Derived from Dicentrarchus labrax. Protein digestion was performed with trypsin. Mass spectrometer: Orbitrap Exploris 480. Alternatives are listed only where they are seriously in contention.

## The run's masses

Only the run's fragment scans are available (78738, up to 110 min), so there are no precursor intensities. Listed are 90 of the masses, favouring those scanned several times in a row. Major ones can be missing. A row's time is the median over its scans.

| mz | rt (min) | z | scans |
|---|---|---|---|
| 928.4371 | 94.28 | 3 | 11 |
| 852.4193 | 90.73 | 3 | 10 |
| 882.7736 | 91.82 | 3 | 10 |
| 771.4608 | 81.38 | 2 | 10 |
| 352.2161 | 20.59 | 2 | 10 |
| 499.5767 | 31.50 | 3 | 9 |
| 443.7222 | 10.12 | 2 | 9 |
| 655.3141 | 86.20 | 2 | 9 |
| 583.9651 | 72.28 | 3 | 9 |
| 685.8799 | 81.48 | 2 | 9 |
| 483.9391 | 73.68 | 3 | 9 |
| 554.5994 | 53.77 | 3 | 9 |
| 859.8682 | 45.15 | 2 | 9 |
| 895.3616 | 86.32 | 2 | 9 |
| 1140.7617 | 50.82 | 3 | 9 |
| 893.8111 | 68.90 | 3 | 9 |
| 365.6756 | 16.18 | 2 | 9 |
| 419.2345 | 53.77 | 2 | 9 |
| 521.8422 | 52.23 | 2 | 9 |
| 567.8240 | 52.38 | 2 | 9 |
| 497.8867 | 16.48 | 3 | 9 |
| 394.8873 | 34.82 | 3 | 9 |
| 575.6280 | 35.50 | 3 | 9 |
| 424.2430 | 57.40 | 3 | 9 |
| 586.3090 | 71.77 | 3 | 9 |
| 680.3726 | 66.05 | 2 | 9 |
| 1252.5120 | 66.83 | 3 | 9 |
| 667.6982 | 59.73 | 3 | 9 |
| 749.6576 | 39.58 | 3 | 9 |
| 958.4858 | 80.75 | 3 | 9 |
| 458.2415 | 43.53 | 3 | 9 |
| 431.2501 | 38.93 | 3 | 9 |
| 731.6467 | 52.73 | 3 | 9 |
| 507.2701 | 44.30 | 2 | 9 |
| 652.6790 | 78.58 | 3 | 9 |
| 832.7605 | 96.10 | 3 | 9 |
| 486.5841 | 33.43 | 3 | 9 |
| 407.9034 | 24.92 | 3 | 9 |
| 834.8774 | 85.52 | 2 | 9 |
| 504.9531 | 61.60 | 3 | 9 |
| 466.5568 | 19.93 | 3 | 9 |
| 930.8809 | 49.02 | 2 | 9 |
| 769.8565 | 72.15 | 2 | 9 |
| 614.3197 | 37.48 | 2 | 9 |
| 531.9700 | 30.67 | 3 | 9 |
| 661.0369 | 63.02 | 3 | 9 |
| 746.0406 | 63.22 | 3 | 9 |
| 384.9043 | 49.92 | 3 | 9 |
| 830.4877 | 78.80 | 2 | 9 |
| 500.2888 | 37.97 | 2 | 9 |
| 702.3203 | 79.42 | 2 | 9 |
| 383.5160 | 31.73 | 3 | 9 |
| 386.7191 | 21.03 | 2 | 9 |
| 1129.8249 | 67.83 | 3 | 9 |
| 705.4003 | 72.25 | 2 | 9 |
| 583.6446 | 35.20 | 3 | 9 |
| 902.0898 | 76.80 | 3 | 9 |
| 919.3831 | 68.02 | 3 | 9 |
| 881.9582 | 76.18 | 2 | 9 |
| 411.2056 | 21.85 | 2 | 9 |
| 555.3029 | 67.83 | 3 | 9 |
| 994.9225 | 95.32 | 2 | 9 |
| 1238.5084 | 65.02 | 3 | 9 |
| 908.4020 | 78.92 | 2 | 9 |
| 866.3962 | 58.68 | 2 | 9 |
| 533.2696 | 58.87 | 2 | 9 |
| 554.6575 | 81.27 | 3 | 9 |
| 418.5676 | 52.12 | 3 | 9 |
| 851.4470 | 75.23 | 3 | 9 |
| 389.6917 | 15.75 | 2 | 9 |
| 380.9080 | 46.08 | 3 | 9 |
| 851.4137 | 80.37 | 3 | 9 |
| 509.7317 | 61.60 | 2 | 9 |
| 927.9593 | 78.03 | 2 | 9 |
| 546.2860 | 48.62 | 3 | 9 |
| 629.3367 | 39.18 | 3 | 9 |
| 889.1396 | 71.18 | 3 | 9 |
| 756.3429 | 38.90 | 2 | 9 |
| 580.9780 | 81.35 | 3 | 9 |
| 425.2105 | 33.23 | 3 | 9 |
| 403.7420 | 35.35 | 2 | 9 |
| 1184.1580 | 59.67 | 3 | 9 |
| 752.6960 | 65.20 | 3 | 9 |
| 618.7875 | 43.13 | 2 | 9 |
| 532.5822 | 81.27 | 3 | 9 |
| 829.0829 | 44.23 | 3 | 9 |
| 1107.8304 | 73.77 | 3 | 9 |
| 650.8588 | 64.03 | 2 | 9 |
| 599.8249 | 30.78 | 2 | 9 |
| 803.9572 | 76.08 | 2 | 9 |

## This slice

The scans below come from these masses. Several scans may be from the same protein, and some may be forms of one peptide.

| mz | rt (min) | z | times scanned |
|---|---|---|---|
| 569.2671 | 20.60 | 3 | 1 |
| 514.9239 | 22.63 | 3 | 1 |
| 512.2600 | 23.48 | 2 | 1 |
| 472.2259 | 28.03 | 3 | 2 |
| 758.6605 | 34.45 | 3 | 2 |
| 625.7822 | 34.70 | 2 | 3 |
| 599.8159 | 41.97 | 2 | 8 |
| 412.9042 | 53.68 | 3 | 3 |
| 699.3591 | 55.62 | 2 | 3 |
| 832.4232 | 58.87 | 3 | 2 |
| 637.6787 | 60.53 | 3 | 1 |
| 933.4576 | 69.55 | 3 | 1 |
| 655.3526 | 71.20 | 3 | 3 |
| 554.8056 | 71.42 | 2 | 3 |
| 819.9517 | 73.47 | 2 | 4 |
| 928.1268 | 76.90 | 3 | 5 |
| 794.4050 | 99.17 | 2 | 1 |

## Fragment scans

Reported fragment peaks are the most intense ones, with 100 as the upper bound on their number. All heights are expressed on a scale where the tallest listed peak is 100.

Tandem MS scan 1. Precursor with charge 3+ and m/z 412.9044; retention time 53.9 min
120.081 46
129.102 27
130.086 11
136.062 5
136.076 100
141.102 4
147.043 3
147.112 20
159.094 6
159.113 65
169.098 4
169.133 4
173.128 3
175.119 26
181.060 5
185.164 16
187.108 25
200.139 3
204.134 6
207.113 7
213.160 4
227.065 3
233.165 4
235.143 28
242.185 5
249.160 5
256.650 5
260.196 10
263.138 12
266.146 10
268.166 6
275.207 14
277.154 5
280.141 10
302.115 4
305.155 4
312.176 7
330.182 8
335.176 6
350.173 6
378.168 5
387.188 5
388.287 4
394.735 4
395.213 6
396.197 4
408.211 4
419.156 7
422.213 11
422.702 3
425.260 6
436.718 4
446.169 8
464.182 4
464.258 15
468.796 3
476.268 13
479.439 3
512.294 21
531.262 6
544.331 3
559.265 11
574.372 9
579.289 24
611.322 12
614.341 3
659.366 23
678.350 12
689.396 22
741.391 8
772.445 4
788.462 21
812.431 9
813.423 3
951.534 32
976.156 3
Explained peaks: 136.076 [immonium Y] | 159.113 [a2+] | 951.534 [y7+] | 235.143 [internal VY-CO] | 129.102 [y1-H2O+] | 187.108 [b2+] | 689.396 [y5+] | 788.462 [y6+] | 147.112 [y1+] | 275.207 [y2+] | 476.268 [y7++] | 263.138 [internal VY] | 130.086 [y1-NH3+] | 574.372 [y4+] | 268.166 [b3-H2O+] | 159.094 [immonium W] | 350.173 [internal SVY] | 378.168 [internal YVD] | 242.185 [internal IK] | 302.115 [internal DW] | 388.287 [y3+] | 169.098 [b2-H2O+] | 394.735 [y6++]
Best hit: VSVYVDWIKK
Reliability: 0.99

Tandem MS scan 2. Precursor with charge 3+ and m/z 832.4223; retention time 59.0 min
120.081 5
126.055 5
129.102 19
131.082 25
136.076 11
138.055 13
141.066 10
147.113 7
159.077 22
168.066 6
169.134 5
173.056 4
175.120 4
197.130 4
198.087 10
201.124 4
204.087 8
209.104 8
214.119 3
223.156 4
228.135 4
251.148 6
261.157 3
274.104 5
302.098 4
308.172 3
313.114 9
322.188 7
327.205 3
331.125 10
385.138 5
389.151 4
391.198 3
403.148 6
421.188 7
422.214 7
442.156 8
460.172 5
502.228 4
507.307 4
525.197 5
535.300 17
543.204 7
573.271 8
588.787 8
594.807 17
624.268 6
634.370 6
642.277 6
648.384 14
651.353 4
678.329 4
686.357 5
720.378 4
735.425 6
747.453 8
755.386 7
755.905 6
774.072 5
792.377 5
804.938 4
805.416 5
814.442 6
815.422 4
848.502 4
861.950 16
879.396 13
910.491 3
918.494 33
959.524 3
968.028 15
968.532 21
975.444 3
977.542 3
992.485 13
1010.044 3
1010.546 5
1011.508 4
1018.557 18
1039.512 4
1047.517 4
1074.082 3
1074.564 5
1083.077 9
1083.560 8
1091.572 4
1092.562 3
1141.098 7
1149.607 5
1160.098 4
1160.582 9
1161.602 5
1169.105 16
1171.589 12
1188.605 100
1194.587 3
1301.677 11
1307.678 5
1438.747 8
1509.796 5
Explained peaks: 1188.605 [y10+] | 918.494 [y16++] | 131.082 [y2++] | 159.077 [b2+] | 968.532 [y17++ 13C] | 129.102 [y1-H2O+] | 1018.557 [y18++] | 594.807 [y10++] | 861.950 [y15++] | 1169.105 [y21++] | 968.028 [y17++] | 879.396 [y7+] | 992.485 [y8+] | 1171.589 [y10-NH3+] | 1301.677 [y11+] | 198.087 [b3-H2O+] | 141.066 [b2-H2O+] | 331.125 [b4+] | 1160.582 [y21-NH3++] | 313.114 [b4-H2O+] | 1083.077 [y19++] | 588.787 [b12-H2O++] | 1438.747 [y12+] | 209.104 [internal AH] | 442.156 [b5-H2O+] | 147.113 [y1+] | 755.386 [y13++] | 422.214 [internal NVAH] | 421.188 [y3+] | 322.188 [internal AHI] | 543.204 [b6-H2O+] | 642.277 [b7-H2O+] | 403.148 [internal TGDE] | 1307.678 [b13+] | 1074.564 [y19-NH3++] | 1509.796 [y13+] | 169.134 [internal PV-CO] | 1010.546 [y18-NH3++ 13C] | 460.172 [b5+] | 792.377 [y6+] | 274.104 [internal TGD] | 804.938 [y14++] | 173.056 [internal GD] | 678.329 [y5+] | 228.135 [internal LN] | 302.098 [internal GDE] | 1039.512 [b11-H2O+] | 1160.098 [y21-H2O++] | 201.124 [internal TV] | 197.130 [internal PV] | 651.353 [y11++] | 1091.572 [y9+] | 261.157 [y2+] | 959.524 [y17-NH3++] | 1074.082 [y19-H2O++] | 308.172 [internal VAH] | 214.119 [internal NV] | 1194.587 [b12+] | 975.444 [y8-NH3+] | 327.205 [internal VLN] | 1010.044 [y18-NH3++]
Best hit: GTGDETVLNVAHIPVLSNKEC[Carbamidomethyl]NK
Reliability: 0.99

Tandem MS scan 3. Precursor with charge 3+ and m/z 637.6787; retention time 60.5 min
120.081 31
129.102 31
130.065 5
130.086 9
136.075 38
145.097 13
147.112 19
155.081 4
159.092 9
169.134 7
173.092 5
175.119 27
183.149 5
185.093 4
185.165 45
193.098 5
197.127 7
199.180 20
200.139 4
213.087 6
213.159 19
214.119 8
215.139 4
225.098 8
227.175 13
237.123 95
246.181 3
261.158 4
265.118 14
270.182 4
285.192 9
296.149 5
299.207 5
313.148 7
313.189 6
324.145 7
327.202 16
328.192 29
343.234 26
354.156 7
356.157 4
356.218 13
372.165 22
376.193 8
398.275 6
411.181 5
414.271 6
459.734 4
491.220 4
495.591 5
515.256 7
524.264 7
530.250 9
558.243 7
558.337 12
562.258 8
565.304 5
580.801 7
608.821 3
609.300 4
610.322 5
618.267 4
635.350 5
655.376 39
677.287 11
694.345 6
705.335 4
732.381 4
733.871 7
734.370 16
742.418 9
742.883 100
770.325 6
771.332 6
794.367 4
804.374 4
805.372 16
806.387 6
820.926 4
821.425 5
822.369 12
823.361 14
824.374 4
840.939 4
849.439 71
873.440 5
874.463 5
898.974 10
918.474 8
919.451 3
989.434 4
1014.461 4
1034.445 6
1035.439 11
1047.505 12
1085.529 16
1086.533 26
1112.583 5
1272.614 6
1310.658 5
Explained peaks: 742.883 [y13++] | 849.439 [y16++] | 185.165 [a2+] | 175.119 [y1+] | 213.159 [b2+] | 327.202 [b4+] | 734.370 [y13-NH3++] | 898.974 [y17++] | 159.092 [immonium W] | 214.119 [internal VGG] | 733.871 [y13-H2O++] | 313.189 [internal VGGV] | 821.425 [y15++ 13C] | 565.304 [y9++] | 299.207 [a4+] | 1112.583 [y9-NH3+] | 820.926 [y15++] | 356.157 [internal PGNS] | 270.182 [b3+] | 608.821 [y10++]
Best hit: IVGGVPGNSPWTVSLRDR picked at isotope +1
Reliability: 0.99

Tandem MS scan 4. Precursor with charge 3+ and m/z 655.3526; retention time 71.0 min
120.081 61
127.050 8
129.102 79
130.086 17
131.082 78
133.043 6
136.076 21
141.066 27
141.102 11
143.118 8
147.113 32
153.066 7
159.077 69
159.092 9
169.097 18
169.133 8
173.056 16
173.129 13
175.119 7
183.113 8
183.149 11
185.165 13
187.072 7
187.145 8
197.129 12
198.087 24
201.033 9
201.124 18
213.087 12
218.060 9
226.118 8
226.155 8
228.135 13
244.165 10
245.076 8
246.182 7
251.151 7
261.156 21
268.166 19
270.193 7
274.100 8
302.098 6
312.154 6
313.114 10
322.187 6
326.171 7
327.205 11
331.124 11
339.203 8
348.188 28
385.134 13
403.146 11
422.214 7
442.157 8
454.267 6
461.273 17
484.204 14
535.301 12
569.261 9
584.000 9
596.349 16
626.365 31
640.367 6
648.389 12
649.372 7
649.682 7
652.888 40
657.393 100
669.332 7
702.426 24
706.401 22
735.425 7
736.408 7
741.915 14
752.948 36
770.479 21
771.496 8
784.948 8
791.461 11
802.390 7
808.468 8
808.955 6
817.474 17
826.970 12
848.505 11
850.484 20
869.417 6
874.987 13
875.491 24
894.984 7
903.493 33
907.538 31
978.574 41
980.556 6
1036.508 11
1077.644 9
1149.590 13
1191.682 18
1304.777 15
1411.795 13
Relative to scan 2, this peptide measures about 531.21 Da lighter. Shared peaks include scan 2's b2+, b4+, y1+, y2+ and y2++. Shifted by that mass: scan 2's y7+ to 348.188 (y3+ here), y8+ to 461.273 (y4+ here), y10+ to 657.393 (y6+ here), y11+ to 770.479 (y7+ here), y12+ to 907.538 (y8+ here).
Explained peaks: 657.393 [y6+] | 129.102 [y1-H2O+] | 131.082 [y2++] | 159.077 [b2+] | 978.574 [y9+] | 652.888 [y12++] | 752.948 [y14++] | 903.493 [y17++] | 147.113 [y1+] | 907.538 [y8+] | 348.188 [y3+] | 141.066 [b2-H2O+] | 702.426 [y13++] | 198.087 [b3-H2O+] | 875.491 [y16++ 13C] | 261.156 [y2+] | 770.479 [y7+] | 201.124 [internal TV] | 1191.682 [y11+] | 130.086 [y1-NH3+] | 461.273 [y4+] | 817.474 [y15++] | 596.349 [y11++] | 173.056 [internal GD] | 1304.777 [y12+] | 173.129 [internal TV-CO] | 874.987 [y16++] | 228.135 [internal LN] | 197.129 [internal PV] | 403.146 [internal TGDE] | 327.205 [internal VLN] | 331.124 [b4+] | 313.114 [b4-H2O+] | 1077.644 [y10+] | 169.133 [internal PV-CO] | 808.468 [y15-H2O++] | 245.076 [internal DE] | 442.157 [b5-H2O+] | 183.113 [internal TV-H2O] | 251.151 [internal HI] | 894.984 [y17-NH3++] | 422.214 [internal NVAH] | 649.682 [precursor-NH3+++] | 302.098 [internal GDE] | 322.187 [internal AHI] | 808.955 [y15-NH3++] | 640.367 [y6-NH3+]
Best hit: GTGDETVLNVAHIPVLSNK
Reliability: 0.99

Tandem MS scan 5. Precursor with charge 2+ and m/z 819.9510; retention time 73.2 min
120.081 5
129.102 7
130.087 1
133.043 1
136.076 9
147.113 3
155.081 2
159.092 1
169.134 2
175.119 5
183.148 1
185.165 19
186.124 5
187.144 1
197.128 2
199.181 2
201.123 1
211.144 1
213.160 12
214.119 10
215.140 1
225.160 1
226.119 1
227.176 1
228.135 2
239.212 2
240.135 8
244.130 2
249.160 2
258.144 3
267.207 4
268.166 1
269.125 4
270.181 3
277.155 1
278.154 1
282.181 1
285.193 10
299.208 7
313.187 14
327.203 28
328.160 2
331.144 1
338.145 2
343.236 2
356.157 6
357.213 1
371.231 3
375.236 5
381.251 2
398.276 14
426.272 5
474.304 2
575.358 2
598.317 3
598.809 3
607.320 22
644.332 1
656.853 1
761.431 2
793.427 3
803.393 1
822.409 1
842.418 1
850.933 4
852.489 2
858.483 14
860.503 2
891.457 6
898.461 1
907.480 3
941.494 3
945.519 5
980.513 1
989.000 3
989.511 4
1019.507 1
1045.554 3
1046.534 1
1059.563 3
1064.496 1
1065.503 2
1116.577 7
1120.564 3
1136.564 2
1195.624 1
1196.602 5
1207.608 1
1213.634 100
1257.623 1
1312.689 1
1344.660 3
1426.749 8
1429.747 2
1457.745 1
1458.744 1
Explained peaks: 1213.634 [y11+] | 327.203 [b4+] | 607.320 [y11++] | 185.165 [a2+] | 858.483 [y7+] | 398.276 [a5+] | 313.187 [internal VGGV] | 213.160 [b2+] | 214.119 [internal VGG] | 1426.749 [y14+] | 299.208 [a4+] | 1116.577 [y10+] | 356.157 [internal PGNS] | 945.519 [y8+] | 175.119 [y1+] | 375.236 [y3+] | 1196.602 [y11-NH3+] | 426.272 [b5+] | 269.125 [internal PGN] | 598.809 [y11-NH3++] | 1059.563 [y9+] | 270.181 [b3+] | 598.317 [y11-H2O++] | 155.081 [internal PG] | 575.358 [y5+] | 474.304 [y4+] | 197.128 [internal VP] | 169.134 [internal VP-CO] | 761.431 [y6+] | 1195.624 [y11-H2O+] | 159.092 [immonium W] | 656.853 [y12++] | 1312.689 [y12+] | 1046.534 [b11-H2O+] | 201.123 [internal TV]
Best hit: IVGGVPGNSPWTVSLR
Reliability: 0.99
Further peaks fit a co-eluting peptide: GSLIIYLDKISHTQPEEITFR (3+), giving 258.144 [b3+] | 371.231 [b4+] | 891.457 [y7+] | 1120.564 [y9+] | 1257.623 [y10+] | 1344.660 [y11+] | 1457.745 [y12+]

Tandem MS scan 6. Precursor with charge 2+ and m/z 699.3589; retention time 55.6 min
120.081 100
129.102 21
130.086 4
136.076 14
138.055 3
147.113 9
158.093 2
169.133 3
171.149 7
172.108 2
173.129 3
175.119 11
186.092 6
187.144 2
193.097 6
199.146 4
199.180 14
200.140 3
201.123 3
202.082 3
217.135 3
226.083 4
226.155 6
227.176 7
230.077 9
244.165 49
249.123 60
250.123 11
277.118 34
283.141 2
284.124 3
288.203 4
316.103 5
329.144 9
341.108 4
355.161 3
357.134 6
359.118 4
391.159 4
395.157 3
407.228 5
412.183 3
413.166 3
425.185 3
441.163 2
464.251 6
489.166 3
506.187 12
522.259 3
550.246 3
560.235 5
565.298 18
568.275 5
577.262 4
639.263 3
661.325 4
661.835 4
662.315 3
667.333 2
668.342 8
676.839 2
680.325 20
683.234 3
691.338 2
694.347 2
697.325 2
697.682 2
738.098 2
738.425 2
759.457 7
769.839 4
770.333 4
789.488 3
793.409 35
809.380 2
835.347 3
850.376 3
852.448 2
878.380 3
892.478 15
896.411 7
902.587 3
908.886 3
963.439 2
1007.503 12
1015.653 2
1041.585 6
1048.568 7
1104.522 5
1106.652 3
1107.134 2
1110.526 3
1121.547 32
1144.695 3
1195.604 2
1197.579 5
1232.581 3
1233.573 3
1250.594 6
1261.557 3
Explained peaks: 120.081 [immonium F] | 175.119 [y1+] | 329.144 [a3+] | 759.457 [y6+] | 1041.585 [y9+] | 464.251 [y8-NH3++] | 357.134 [b3+] | 288.203 [y2+] | 1110.526 [b10+] | 639.263 [b6+] | 850.376 [b8+] | 963.439 [b9+] | 283.141 [internal PGQ] | 158.093 [y1-NH3+]
Best hit: C[Pyro-carbamidomethyl]GRPGQPNIFIR
Reliability: 0.35

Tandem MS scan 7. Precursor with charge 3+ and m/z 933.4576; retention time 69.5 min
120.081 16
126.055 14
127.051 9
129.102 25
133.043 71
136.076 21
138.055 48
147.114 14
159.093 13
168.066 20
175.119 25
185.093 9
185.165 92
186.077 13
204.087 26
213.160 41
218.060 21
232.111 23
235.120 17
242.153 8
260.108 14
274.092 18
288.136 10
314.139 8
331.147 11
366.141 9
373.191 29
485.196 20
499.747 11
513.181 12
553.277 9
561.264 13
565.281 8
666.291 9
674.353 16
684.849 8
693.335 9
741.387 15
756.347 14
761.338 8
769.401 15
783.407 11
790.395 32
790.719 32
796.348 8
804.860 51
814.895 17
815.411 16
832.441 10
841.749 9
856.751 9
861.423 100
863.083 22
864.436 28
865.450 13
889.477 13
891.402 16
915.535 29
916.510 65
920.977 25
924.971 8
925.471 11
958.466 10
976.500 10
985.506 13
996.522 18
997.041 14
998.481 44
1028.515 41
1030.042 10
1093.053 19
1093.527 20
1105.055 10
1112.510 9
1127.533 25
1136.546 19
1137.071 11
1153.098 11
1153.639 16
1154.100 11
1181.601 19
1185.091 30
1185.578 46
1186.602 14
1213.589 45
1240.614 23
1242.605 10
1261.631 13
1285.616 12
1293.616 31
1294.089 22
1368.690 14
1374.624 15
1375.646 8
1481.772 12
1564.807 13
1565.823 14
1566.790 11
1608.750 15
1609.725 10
Explained peaks: 861.423 [y7+] | 185.165 [a2+] | 133.043 [immonium C(cam)] | 1213.589 [y21++] | 998.481 [y8+] | 1028.515 [y17++] | 213.160 [b2+] | 1293.616 [y22++] | 1185.091 [y20++] | 373.191 [b3+] | 864.436 [y14++] | 920.977 [y15++] | 175.119 [y1+] | 1127.533 [y9+] | 1240.614 [y10+] | 1136.546 [y19++] | 1093.053 [y18++] | 1181.601 [y21-CH4SO++] | 996.522 [y17-CH4SO++] | 814.895 [y13++] | 120.081 [immonium F] | 741.387 [y12++] | 1368.690 [y11+] | 1481.772 [y12+] | 499.747 [y8++] | 832.441 [y14-CH4SO++] | 976.500 [y16-NH3++] | 693.335 [y5+] | 565.281 [y4+] | 684.849 [y11++] | 314.139 [internal PSE]
Best hit: IVC[Carbamidomethyl]GPSESQLVM[Oxidation]LQLEHPAQFNER
Reliability: 0.99

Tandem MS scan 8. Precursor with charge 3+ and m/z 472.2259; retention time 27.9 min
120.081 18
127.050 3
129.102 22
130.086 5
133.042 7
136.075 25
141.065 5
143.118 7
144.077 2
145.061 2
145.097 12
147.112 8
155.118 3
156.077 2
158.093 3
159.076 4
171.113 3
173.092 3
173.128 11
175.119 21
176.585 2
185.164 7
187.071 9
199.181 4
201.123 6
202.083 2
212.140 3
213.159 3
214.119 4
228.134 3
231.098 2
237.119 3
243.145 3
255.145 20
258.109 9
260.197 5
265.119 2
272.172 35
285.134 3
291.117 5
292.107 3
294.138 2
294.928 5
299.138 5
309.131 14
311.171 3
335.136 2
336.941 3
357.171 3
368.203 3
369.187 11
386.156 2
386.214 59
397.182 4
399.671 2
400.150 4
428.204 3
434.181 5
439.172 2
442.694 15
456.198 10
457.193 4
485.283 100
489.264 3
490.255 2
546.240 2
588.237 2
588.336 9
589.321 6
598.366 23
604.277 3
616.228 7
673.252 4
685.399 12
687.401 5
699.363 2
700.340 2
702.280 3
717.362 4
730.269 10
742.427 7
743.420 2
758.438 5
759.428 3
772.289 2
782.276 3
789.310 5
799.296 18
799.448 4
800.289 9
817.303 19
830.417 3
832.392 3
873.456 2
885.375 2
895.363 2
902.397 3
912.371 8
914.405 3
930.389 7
Explained peaks: 485.283 [y4+] | 386.214 [y3+] | 272.172 [y2+] | 598.366 [y5+] | 175.119 [y1+] | 255.145 [y2-NH3+] | 817.303 [b8+] | 120.081 [immonium F] | 799.296 [b8-H2O+] | 309.131 [b3+] | 685.399 [y6+] | 369.187 [y3-NH3+] | 173.128 [internal SL-CO] | 730.269 [b7+] | 456.198 [b4+] | 912.371 [b9-H2O+] | 185.164 [internal LV-CO] | 930.389 [b9+] | 133.042 [immonium C(cam)] | 616.228 [b5+] | 742.427 [y7+] | 201.123 [internal SL] | 291.117 [b3-H2O+] | 789.310 [a8+] | 673.252 [b6+] | 400.150 [b8-H2O++] | 214.119 [internal VN] | 799.448 [y8+] | 292.107 [b3-NH3+] | 428.204 [a4+] | 311.171 [internal VNP] | 368.203 [y3-H2O+] | 902.397 [a9+] | 213.159 [internal LV] | 702.280 [a7+] | 243.145 [y4++] | 158.093 [y1-NH3+] | 127.050 [internal GS-H2O] | 285.134 [internal HF] | 145.061 [internal GS] | 144.077 [a2+] | 202.083 [internal GGS] | 588.237 [a5+] | 439.172 [b4-NH3+]
Best hit: GNHFC[Carbamidomethyl]GGSLVNPR
Reliability: 0.99
Further peaks fit a co-eluting peptide: ADAVVNDIK (2+), giving 147.112 [y1+] | 187.071 [b2+] | 258.109 [b3+] | 260.197 [y2+] | 489.264 [y4+] | 588.336 [y5+] | 687.401 [y6+] | 758.438 [y7+]

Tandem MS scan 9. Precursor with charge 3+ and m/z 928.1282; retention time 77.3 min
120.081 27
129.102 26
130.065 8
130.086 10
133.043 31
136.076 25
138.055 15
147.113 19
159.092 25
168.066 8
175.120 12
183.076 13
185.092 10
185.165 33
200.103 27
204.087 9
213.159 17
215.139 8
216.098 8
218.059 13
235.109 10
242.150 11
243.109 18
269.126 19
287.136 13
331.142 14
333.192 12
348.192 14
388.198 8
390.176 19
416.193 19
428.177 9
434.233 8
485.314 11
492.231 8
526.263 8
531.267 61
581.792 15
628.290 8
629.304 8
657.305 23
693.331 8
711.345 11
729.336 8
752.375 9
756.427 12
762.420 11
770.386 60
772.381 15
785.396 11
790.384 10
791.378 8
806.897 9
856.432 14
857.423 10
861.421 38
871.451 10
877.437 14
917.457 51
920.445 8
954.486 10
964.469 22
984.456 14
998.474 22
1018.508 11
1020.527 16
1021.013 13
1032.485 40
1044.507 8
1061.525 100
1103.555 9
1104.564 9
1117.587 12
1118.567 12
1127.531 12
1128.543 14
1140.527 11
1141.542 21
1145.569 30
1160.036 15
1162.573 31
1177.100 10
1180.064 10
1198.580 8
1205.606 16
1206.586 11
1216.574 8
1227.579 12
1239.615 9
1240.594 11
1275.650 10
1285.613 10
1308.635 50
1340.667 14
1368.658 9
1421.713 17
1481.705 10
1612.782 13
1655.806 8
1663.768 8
Compared with scan 7, the neutral mass is about 15.99 Da lighter. Shared peaks include that scan's b2+, y1+, y5+, y7+, y8+, y9+ and y10+. Moved by the same mass, divided by the ion's charge: scan 7's y13++ to 806.897, y14++ to 856.432, y17++ to 1020.527, y19++ to 1128.543, y20++ to 1177.100.
Explained peaks: 861.421 [y7+] | 185.165 [a2+] | 133.043 [immonium C(cam)] | 120.081 [immonium F] | 998.474 [y8+] | 213.159 [b2+] | 1020.527 [y17++] | 1205.606 [y21++] | 856.432 [y14++] | 1128.543 [y19++] | 287.136 [y2-NH3+] | 1612.782 [y13+] | 175.120 [y1+] | 1127.531 [y9+] | 1240.594 [y10+] | 1177.100 [y20++] | 1285.613 [y22++] | 806.897 [y13++] | 1368.658 [y11+] | 693.331 [y5+]
Best hit: IVC[Carbamidomethyl]GPSESQLVMLQLEHPAQFNER
Reliability: 0.99
Further peaks fit a co-eluting peptide: AQSFIYIDPTNIEESK (2+), giving 147.113 [y1+] | 200.103 [b2+] | 492.231 [y4+] | 917.457 [y8+] | 1032.485 [y9+] | 1145.569 [y10+] | 1308.635 [y11+] | 1421.713 [y12+] | 1655.806 [y14+]

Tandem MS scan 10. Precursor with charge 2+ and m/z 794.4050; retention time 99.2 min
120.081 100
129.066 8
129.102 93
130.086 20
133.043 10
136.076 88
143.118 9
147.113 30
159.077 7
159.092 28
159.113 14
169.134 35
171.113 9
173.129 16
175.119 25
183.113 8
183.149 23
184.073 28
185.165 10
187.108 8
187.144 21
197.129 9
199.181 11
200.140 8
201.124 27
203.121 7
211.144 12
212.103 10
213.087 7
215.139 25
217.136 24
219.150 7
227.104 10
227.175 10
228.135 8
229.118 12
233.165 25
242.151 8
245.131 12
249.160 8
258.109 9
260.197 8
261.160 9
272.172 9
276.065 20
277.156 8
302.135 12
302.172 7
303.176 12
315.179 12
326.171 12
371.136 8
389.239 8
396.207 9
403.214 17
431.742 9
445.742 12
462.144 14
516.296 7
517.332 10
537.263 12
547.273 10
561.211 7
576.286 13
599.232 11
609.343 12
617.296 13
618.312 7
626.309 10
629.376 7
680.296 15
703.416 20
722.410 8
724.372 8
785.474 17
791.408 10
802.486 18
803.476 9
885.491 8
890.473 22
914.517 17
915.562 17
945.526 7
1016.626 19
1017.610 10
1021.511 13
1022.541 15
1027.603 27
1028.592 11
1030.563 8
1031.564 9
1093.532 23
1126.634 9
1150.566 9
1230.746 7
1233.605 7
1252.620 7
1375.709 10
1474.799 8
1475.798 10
Explained peaks: 159.092 [immonium W] | 1027.603 [y9+] | 175.119 [y1+] | 276.065 [b2+] | 403.214 [y3+] | 785.474 [y7+] | 914.517 [y8+] | 462.144 [b3+] | 133.043 [immonium C(cam)] | 516.296 [y4+] | 561.211 [b4+] | 629.376 [y5+]
Best hit: DC[Carbamidomethyl]WVLEGVIIPMR
Reliability: 0.90

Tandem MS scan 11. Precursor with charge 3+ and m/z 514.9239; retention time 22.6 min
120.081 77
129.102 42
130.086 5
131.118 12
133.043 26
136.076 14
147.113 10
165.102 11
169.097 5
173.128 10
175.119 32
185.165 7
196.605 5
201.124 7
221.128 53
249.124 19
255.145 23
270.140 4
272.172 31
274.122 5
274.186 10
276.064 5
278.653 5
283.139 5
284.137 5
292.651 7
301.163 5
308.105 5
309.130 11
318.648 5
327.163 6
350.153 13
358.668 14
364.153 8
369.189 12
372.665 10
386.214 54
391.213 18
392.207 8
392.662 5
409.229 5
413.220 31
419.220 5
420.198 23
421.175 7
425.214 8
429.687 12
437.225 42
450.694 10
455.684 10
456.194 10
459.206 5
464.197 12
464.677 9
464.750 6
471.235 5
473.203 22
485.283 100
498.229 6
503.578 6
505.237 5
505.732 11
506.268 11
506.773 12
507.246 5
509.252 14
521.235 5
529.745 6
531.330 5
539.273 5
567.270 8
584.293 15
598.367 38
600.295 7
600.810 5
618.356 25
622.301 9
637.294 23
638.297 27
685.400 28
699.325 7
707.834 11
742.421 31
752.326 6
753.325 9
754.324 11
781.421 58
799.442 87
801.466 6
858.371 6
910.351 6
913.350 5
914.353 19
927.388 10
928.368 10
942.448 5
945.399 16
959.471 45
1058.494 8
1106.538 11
Compared with scan 8, this peptide measures about 128.09 Da heavier. Recurring here: scan 8's y1+, y2+, y3+, y4+, y5+, y6+, y7+ and y8+. Shifted by that mass: that scan's b3+ to 437.225 (b4+ here), b4+ to 584.293 (b5+ here), b7+ to 858.371 (b8+ here), b8+ to 945.399 (b9+ here).
Explained peaks: 485.283 [y4+] | 799.442 [y8+] | 120.081 [immonium F] | 386.214 [y3+] | 959.471 [y9+] | 437.225 [b4+] | 598.367 [y5+] | 175.119 [y1+] | 272.172 [y2+] | 742.421 [y7+] | 685.400 [y6+] | 133.043 [immonium C(cam)] | 255.145 [y2-NH3+] | 420.198 [b4-NH3+] | 473.203 [b9++] | 945.399 [b9+] | 584.293 [b5+] | 509.252 [precursor-NH3+++] | 464.197 [b9-H2O++] | 429.687 [b8++] | 369.189 [y3-NH3+] | 707.834 [y13++] | 309.130 [internal GNH] | 1106.538 [y10+] | 928.368 [b9-NH3+] | 173.128 [internal SL-CO] | 372.665 [b6++] | 927.388 [b9-H2O+] | 622.301 [y11++] | 364.153 [b6-NH3++] | 567.270 [b5-NH3+] | 292.651 [b5++] | 201.124 [internal SL] | 421.175 [b8-NH3++] | 699.325 [y13-NH3++] | 529.745 [b10++] | 858.371 [b8+] | 521.235 [b10-NH3++] | 283.139 [b3-NH3+] | 942.448 [y9-NH3+] | 471.235 [y9-H2O++] | 169.097 [b2-NH3+] | 284.137 [b5-NH3++] | 392.662 [b7-NH3++] | 308.105 [internal FC[Carbamidomethyl]] | 409.229 [a4+]
Best hit: KGNHFC[Carbamidomethyl]GGSLVNPR
Reliability: 0.99

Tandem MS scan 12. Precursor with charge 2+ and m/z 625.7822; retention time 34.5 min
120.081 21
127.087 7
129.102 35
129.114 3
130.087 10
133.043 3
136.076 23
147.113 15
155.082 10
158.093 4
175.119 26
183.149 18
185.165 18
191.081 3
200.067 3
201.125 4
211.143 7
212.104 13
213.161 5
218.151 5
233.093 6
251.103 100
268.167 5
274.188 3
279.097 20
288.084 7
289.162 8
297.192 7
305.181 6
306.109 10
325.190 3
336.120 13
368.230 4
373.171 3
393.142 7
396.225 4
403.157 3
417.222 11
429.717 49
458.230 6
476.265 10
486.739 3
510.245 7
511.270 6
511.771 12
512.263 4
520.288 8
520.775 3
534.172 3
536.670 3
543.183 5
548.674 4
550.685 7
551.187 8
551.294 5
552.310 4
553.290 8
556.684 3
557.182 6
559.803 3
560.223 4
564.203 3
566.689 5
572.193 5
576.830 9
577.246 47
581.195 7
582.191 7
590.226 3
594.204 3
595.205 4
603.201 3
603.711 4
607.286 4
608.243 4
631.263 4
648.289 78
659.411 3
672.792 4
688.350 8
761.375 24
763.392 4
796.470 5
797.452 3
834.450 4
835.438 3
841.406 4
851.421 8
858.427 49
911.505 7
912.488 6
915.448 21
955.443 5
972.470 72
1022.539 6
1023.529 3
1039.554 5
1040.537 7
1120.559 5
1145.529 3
Explained peaks: 251.103 [a2+] | 648.289 [y5+] | 972.470 [y9+] | 858.427 [y7+] | 429.717 [y7++] | 175.119 [y1+] | 761.375 [y6+] | 136.076 [immonium Y] | 915.448 [y8+] | 279.097 [b2+] | 183.149 [internal PL-CO] | 336.120 [b3+] | 212.104 [internal GGP] | 417.222 [y3+] | 155.082 [internal GP] | 289.162 [y2+] | 393.142 [b4+] | 211.143 [internal PL] | 127.087 [internal GP-CO] | 458.230 [y8++] | 955.443 [y9-NH3+] | 268.167 [internal GPL] | 841.406 [y7-NH3+] | 560.223 [y4-NH3+] | 631.263 [y5-NH3+] | 158.093 [y1-NH3+] | 133.043 [immonium C(cam)] | 325.190 [internal GGPL] | 486.739 [y9++] | 129.114 [immonium R]
Best hit: DYGGPLAC[Carbamidomethyl]QNR
Reliability: 0.99

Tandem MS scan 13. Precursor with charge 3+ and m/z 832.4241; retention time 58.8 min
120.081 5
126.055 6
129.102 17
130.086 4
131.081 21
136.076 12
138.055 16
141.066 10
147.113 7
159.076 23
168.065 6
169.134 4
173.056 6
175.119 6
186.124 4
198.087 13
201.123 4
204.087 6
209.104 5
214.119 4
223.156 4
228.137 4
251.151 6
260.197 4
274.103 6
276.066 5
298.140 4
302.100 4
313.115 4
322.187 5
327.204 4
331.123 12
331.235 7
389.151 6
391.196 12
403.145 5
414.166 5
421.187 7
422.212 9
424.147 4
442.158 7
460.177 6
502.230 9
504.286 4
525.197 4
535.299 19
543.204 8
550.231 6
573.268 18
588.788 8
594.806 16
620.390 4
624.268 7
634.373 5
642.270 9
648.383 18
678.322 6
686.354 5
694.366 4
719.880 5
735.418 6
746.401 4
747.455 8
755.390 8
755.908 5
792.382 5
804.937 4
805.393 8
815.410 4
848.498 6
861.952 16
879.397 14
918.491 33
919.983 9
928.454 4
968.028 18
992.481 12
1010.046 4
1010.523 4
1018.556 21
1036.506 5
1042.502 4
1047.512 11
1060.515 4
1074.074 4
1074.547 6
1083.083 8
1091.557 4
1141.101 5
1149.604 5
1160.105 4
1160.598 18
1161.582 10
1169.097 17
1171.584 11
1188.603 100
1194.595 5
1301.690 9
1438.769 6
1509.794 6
Same precursor as scan 2 and at about the same time. Recurring here: that scan's y13++, y14++, y15++, y16++, y17++, y18++, y19++ and y21++.
Explained peaks: 1188.603 [y10+] | 918.491 [y16++] | 159.076 [b2+] | 131.081 [y2++] | 1018.556 [y18++] | 968.028 [y17++] | 1160.598 [y21-NH3++] | 1169.097 [y21++] | 129.102 [y1-H2O+] | 594.806 [y10++] | 861.952 [y15++] | 879.397 [y7+] | 198.087 [b3-H2O+] | 992.481 [y8+] | 331.123 [b4+] | 1171.584 [y10-NH3+] | 141.066 [b2-H2O+] | 1301.690 [y11+] | 642.270 [b7-H2O+] | 755.390 [y13++] | 1083.083 [y19++] | 588.788 [b12-H2O++] | 543.204 [b6-H2O+] | 442.158 [b5-H2O+] | 147.113 [y1+] | 421.187 [y3+] | 1074.547 [y19-NH3++] | 550.231 [y4+] | 274.103 [internal TGD] | 1438.769 [y12+] | 173.056 [internal GD] | 1509.794 [y13+] | 251.151 [internal HI] | 678.322 [y5+] | 322.187 [internal AHI] | 1194.595 [b12+] | 792.382 [y6+] | 403.145 [internal TGDE] | 719.880 [y12++] | 209.104 [internal AH] | 302.100 [internal GDE] | 313.115 [b4-H2O+] | 1010.046 [y18-NH3++] | 214.119 [internal NV] | 1074.074 [y19-H2O++] | 228.137 [internal LN] | 804.937 [y14++] | 223.156 [internal HI-CO] | 130.086 [y1-NH3+] | 201.123 [internal TV] | 186.124 [internal NV-CO] | 746.401 [y13-H2O++] | 1160.105 [y21-H2O++] | 327.204 [internal VLN] | 1091.557 [y9+]
Best hit: GTGDETVLNVAHIPVLSNKEC[Carbamidomethyl]NK
Reliability: 0.99

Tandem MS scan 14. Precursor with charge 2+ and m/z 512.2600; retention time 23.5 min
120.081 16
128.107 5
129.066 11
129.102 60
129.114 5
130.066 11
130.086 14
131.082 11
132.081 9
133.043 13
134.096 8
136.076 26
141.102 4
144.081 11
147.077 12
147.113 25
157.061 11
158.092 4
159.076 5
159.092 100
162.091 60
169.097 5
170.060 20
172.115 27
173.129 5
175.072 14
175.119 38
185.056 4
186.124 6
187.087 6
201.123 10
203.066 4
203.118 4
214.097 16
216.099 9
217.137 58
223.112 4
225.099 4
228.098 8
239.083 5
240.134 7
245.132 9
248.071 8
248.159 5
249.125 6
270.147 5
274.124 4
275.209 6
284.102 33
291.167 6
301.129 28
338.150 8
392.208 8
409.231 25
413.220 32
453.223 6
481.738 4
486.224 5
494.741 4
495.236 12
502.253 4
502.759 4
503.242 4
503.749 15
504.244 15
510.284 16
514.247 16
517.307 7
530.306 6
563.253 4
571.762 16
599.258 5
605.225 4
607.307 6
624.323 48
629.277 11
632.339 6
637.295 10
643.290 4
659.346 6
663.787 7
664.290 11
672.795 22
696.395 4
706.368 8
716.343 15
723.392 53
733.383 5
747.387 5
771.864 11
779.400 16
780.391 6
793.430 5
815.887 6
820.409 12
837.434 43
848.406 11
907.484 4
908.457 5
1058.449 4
Explained peaks: 159.092 [immonium W] | 723.392 [y6+] | 624.323 [y5+] | 837.434 [y7+] | 175.119 [y1+] | 284.102 [b2-NH3+] | 301.129 [b2+] | 409.231 [y3+] | 514.247 [b4+] | 510.284 [y4+] | 503.749 [precursor-NH3++] | 820.409 [y7-NH3+] | 392.208 [y3-NH3+] | 706.368 [y6-NH3+] | 129.114 [immonium R] | 158.092 [y1-NH3+]
Best hit: WNVNTPHR
Reliability: 0.99

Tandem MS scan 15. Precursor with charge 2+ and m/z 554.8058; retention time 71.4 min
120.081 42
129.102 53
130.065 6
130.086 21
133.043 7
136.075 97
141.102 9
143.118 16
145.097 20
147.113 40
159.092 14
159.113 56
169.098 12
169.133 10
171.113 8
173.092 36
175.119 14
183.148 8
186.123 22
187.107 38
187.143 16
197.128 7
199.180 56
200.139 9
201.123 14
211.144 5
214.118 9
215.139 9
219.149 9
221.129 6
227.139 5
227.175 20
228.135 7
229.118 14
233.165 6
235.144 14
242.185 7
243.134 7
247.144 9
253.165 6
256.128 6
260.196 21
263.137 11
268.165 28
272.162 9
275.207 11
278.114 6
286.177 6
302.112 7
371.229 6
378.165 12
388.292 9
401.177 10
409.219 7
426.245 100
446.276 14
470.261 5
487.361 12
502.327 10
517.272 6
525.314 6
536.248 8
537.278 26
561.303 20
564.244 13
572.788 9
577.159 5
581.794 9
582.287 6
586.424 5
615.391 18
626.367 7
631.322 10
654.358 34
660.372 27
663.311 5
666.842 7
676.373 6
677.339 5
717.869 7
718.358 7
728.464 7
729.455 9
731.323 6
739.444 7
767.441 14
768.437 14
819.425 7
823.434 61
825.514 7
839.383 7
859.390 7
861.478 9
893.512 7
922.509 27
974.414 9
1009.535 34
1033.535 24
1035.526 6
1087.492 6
Compared with scan 1, the neutral mass is about 128.09 Da lighter. Shared peaks include that scan's b2+ and y1+. Shifted by that mass: scan 1's y3+ to 260.196 (y2+ here), y4+ to 446.276 (y3+ here), y5+ to 561.303 (y4+ here), y6+ to 660.372 (y5+ here), y7+ to 823.434 (y6+ here).
Explained peaks: 136.075 [immonium Y] | 823.434 [y6+] | 159.113 [a2+] | 129.102 [y1-H2O+] | 147.113 [y1+] | 187.107 [b2+] | 1009.535 [y8+] | 268.165 [b3-H2O+] | 660.372 [y5+] | 922.509 [y7+] | 260.196 [y2+] | 130.086 [y1-NH3+] | 561.303 [y4+] | 446.276 [y3+] | 159.092 [immonium W] | 564.244 [internal YVDW] | 378.165 [internal YVD] | 169.098 [b2-H2O+] | 242.185 [y2-H2O+] | 286.177 [b3+]
Best hit: VSVYVDWIK
Reliability: 0.99
Further peaks fit a co-eluting peptide: ILTAVEGDC[Carbamidomethyl]DVVLKK (3+), giving 227.175 [b2+] | 275.207 [y2+] | 388.292 [y3+] | 487.361 [y4+] | 586.424 [y5+] | 1033.535 [y9+]

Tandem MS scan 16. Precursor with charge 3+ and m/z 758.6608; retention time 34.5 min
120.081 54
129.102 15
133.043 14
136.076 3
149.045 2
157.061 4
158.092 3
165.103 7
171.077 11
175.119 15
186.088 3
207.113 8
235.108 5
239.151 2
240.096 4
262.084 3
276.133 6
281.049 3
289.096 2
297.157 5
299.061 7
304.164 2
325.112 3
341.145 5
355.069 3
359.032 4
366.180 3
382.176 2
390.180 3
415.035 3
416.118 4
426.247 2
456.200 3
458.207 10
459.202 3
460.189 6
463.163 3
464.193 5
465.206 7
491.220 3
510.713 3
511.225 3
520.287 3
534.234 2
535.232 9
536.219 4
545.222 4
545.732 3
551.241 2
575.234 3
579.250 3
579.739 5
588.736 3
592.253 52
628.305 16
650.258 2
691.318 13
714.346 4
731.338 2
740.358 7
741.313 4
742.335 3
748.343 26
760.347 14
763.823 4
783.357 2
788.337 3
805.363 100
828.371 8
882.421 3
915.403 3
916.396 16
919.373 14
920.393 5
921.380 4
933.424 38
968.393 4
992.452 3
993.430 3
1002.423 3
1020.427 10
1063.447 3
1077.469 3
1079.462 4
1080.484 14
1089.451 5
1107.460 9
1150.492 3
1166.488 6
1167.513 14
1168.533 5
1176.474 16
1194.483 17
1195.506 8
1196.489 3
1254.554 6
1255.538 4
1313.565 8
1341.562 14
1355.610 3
Explained peaks: 805.363 [y8+] | 120.081 [b2-NH3++] | 592.253 [y5+] | 933.424 [y9+] | 748.343 [y7+] | 1194.483 [b10+] | 916.396 [y9-NH3+] | 1176.474 [b10-H2O+] | 628.305 [b5+] | 175.119 [y1+] | 919.373 [b7+] | 1341.562 [b11+] | 1080.484 [y10+] | 1167.513 [y11+] | 133.043 [immonium C(cam)] | 691.318 [y6+] | 1020.427 [b8+] | 458.207 [y9-H2O++] | 535.232 [y4+] | 1107.460 [b9+] | 207.113 [internal SF-CO] | 1313.565 [a11+] | 1166.488 [a10+] | 276.133 [internal FQ] | 460.189 [b7++] | 1254.554 [y12+] | 1089.451 [b9-H2O+] | 235.108 [internal SF] | 464.193 [y3+] | 1079.462 [a9+] | 763.823 [b13++] | 545.222 [b9-H2O++] | 1150.492 [y11-NH3+] | 1355.610 [y13+] | 390.180 [internal FQGG] | 1063.447 [y10-NH3+] | 588.736 [b10-H2O++] | 788.337 [y8-NH3+] | 262.084 [internal C[Carbamidomethyl]T] | 575.234 [y5-NH3+] | 186.088 [internal QG] | 915.403 [y9-H2O+] | 510.713 [b8++] | 158.092 [y1-NH3+] | 1002.423 [b8-H2O+] | 239.151 [b2-NH3+] | 304.164 [y2+] | 289.096 [internal GAC[Carbamidomethyl]]
Best hit: VRENEMC[Carbamidomethyl]TSSFQGGVGAC[Carbamidomethyl]ER
Reliability: 0.99

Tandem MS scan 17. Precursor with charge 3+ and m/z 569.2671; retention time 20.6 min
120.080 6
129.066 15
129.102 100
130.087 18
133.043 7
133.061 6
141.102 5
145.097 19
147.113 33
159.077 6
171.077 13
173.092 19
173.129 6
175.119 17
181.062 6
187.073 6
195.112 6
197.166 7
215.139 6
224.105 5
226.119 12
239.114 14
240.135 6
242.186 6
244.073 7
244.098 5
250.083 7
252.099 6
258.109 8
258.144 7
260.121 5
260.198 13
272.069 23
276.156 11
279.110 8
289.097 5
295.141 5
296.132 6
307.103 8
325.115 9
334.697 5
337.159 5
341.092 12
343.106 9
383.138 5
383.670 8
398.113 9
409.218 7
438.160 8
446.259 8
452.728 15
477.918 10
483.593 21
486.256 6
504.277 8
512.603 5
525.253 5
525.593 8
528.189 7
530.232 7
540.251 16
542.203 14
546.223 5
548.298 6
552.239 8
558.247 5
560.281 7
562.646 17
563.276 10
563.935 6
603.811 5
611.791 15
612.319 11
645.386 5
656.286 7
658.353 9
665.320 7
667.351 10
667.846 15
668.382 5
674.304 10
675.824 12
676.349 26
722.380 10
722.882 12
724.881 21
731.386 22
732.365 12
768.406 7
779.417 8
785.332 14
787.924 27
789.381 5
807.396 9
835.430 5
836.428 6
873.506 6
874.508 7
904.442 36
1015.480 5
Explained peaks: 129.102 [y1-H2O+] | 904.442 [y8+] | 147.113 [y1+] | 676.349 [y6+] | 272.069 [b2-NH3+] | 130.087 [y1-NH3+] | 452.728 [y8++] | 785.332 [b7-NH3+] | 276.156 [y2+] | 674.304 [b6+] | 343.106 [b3-NH3+] | 807.396 [y7+] | 658.353 [y6-H2O+] | 446.259 [y4+] | 258.109 [internal AGE] | 665.320 [y12-NH3++] | 133.043 [immonium C(cam)] | 530.232 [internal PMTEA] | 656.286 [b6-H2O+] | 528.189 [b5-H2O+] | 258.144 [y2-H2O+] | 789.381 [y14++] | 1015.480 [y9-NH3+] | 289.097 [b2+]
Best hit: QC[Carbamidomethyl]AGEKQPMTEAVEK
Reliability: 0.99

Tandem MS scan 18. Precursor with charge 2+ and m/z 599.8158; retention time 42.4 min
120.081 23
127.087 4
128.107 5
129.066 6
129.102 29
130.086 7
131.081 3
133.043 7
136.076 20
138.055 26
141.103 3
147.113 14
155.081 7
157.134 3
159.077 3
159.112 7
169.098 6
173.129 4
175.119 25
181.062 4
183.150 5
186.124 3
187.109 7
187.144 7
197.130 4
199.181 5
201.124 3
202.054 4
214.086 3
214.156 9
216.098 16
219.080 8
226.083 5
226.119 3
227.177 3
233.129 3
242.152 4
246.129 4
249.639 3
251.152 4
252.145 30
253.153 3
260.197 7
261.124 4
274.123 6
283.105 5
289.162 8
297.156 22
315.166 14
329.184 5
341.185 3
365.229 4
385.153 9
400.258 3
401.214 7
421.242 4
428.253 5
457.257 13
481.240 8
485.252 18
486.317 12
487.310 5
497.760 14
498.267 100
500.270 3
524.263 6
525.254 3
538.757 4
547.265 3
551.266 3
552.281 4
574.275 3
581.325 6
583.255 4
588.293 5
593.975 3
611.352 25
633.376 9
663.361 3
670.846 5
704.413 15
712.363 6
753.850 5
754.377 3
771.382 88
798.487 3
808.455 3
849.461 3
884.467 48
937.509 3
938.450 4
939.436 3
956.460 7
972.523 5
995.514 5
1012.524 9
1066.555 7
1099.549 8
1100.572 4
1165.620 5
Explained peaks: 498.267 [y4+] | 771.382 [y6+] | 884.467 [y7+] | 611.352 [y5+] | 175.119 [y1+] | 297.156 [b3-H2O+] | 216.098 [internal SQ] | 497.760 [y8-H2O++] | 315.166 [b3+] | 1012.524 [y8+] | 214.156 [internal QI-CO] | 481.240 [y4-NH3+] | 1099.549 [y9+] | 401.214 [y3+] | 159.112 [a2+] | 187.109 [b2+] | 133.043 [immonium C(cam)] | 274.123 [internal IC[Carbamidomethyl]] | 169.098 [b2-H2O+] | 329.184 [internal SQI] | 428.253 [b4+] | 242.152 [internal QI] | 246.129 [internal IC[Carbamidomethyl]-CO] | 400.258 [a4+]
Best hit: VSQIC[Carbamidomethyl]LPPER
Reliability: 0.99

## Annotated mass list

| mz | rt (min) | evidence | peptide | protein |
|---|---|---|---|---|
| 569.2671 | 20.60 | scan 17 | QC[Carbamidomethyl]AGEKQPMTEAVEK | mst1 |
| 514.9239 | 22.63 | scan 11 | KGNHFC[Carbamidomethyl]GGSLVNPR | mst1 |
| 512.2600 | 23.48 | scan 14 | WNVNTPHR | mst1 |
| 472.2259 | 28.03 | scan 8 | GNHFC[Carbamidomethyl]GGSLVNPR | mst1 |
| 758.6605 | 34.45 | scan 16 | VRENEMC[Carbamidomethyl]TSSFQGGVGAC[Carbamidomethyl]ER | mst1 |
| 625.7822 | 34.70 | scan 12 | DYGGPLAC[Carbamidomethyl]QNR | mst1 |
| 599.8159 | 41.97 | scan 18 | VSQIC[Carbamidomethyl]LPPER | mst1 |
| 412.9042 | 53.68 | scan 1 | VSVYVDWIKK | mst1 |
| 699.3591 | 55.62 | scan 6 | C[Pyro-carbamidomethyl]GRPGQPNIFIR (only a guess) | mst1, if the peptide is right |
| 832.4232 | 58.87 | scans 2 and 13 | GTGDETVLNVAHIPVLSNKEC[Carbamidomethyl]NK | mst1 |
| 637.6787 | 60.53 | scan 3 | IVGGVPGNSPWTVSLRDR picked at isotope +1 | mst1 |
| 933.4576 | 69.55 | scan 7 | IVC[Carbamidomethyl]GPSESQLVM[Oxidation]LQLEHPAQFNER | mst1 |
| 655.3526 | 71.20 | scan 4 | GTGDETVLNVAHIPVLSNK | mst1 |
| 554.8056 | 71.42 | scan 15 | VSVYVDWIK | mst1 |
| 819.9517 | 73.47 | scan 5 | IVGGVPGNSPWTVSLR | mst1 |
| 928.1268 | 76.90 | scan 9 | IVC[Carbamidomethyl]GPSESQLVMLQLEHPAQFNER | mst1 |
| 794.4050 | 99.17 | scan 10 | DC[Carbamidomethyl]WVLEGVIIPMR | mst1 |

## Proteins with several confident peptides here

- Scans 1, 2, 3, 4, 5, 7, 8, 9, 10, 11, 12, 13, 14, 15, 16, 17 and 18: 15 peptides of Macrophage stimulating 1 (mst1, A0A8P4K5J9). These scans cover residues 452-459, 505-519, 539-570, 615-648, 667-689, 695-738 and 752-761 of its 766 residues. Scan 6 may belong here too.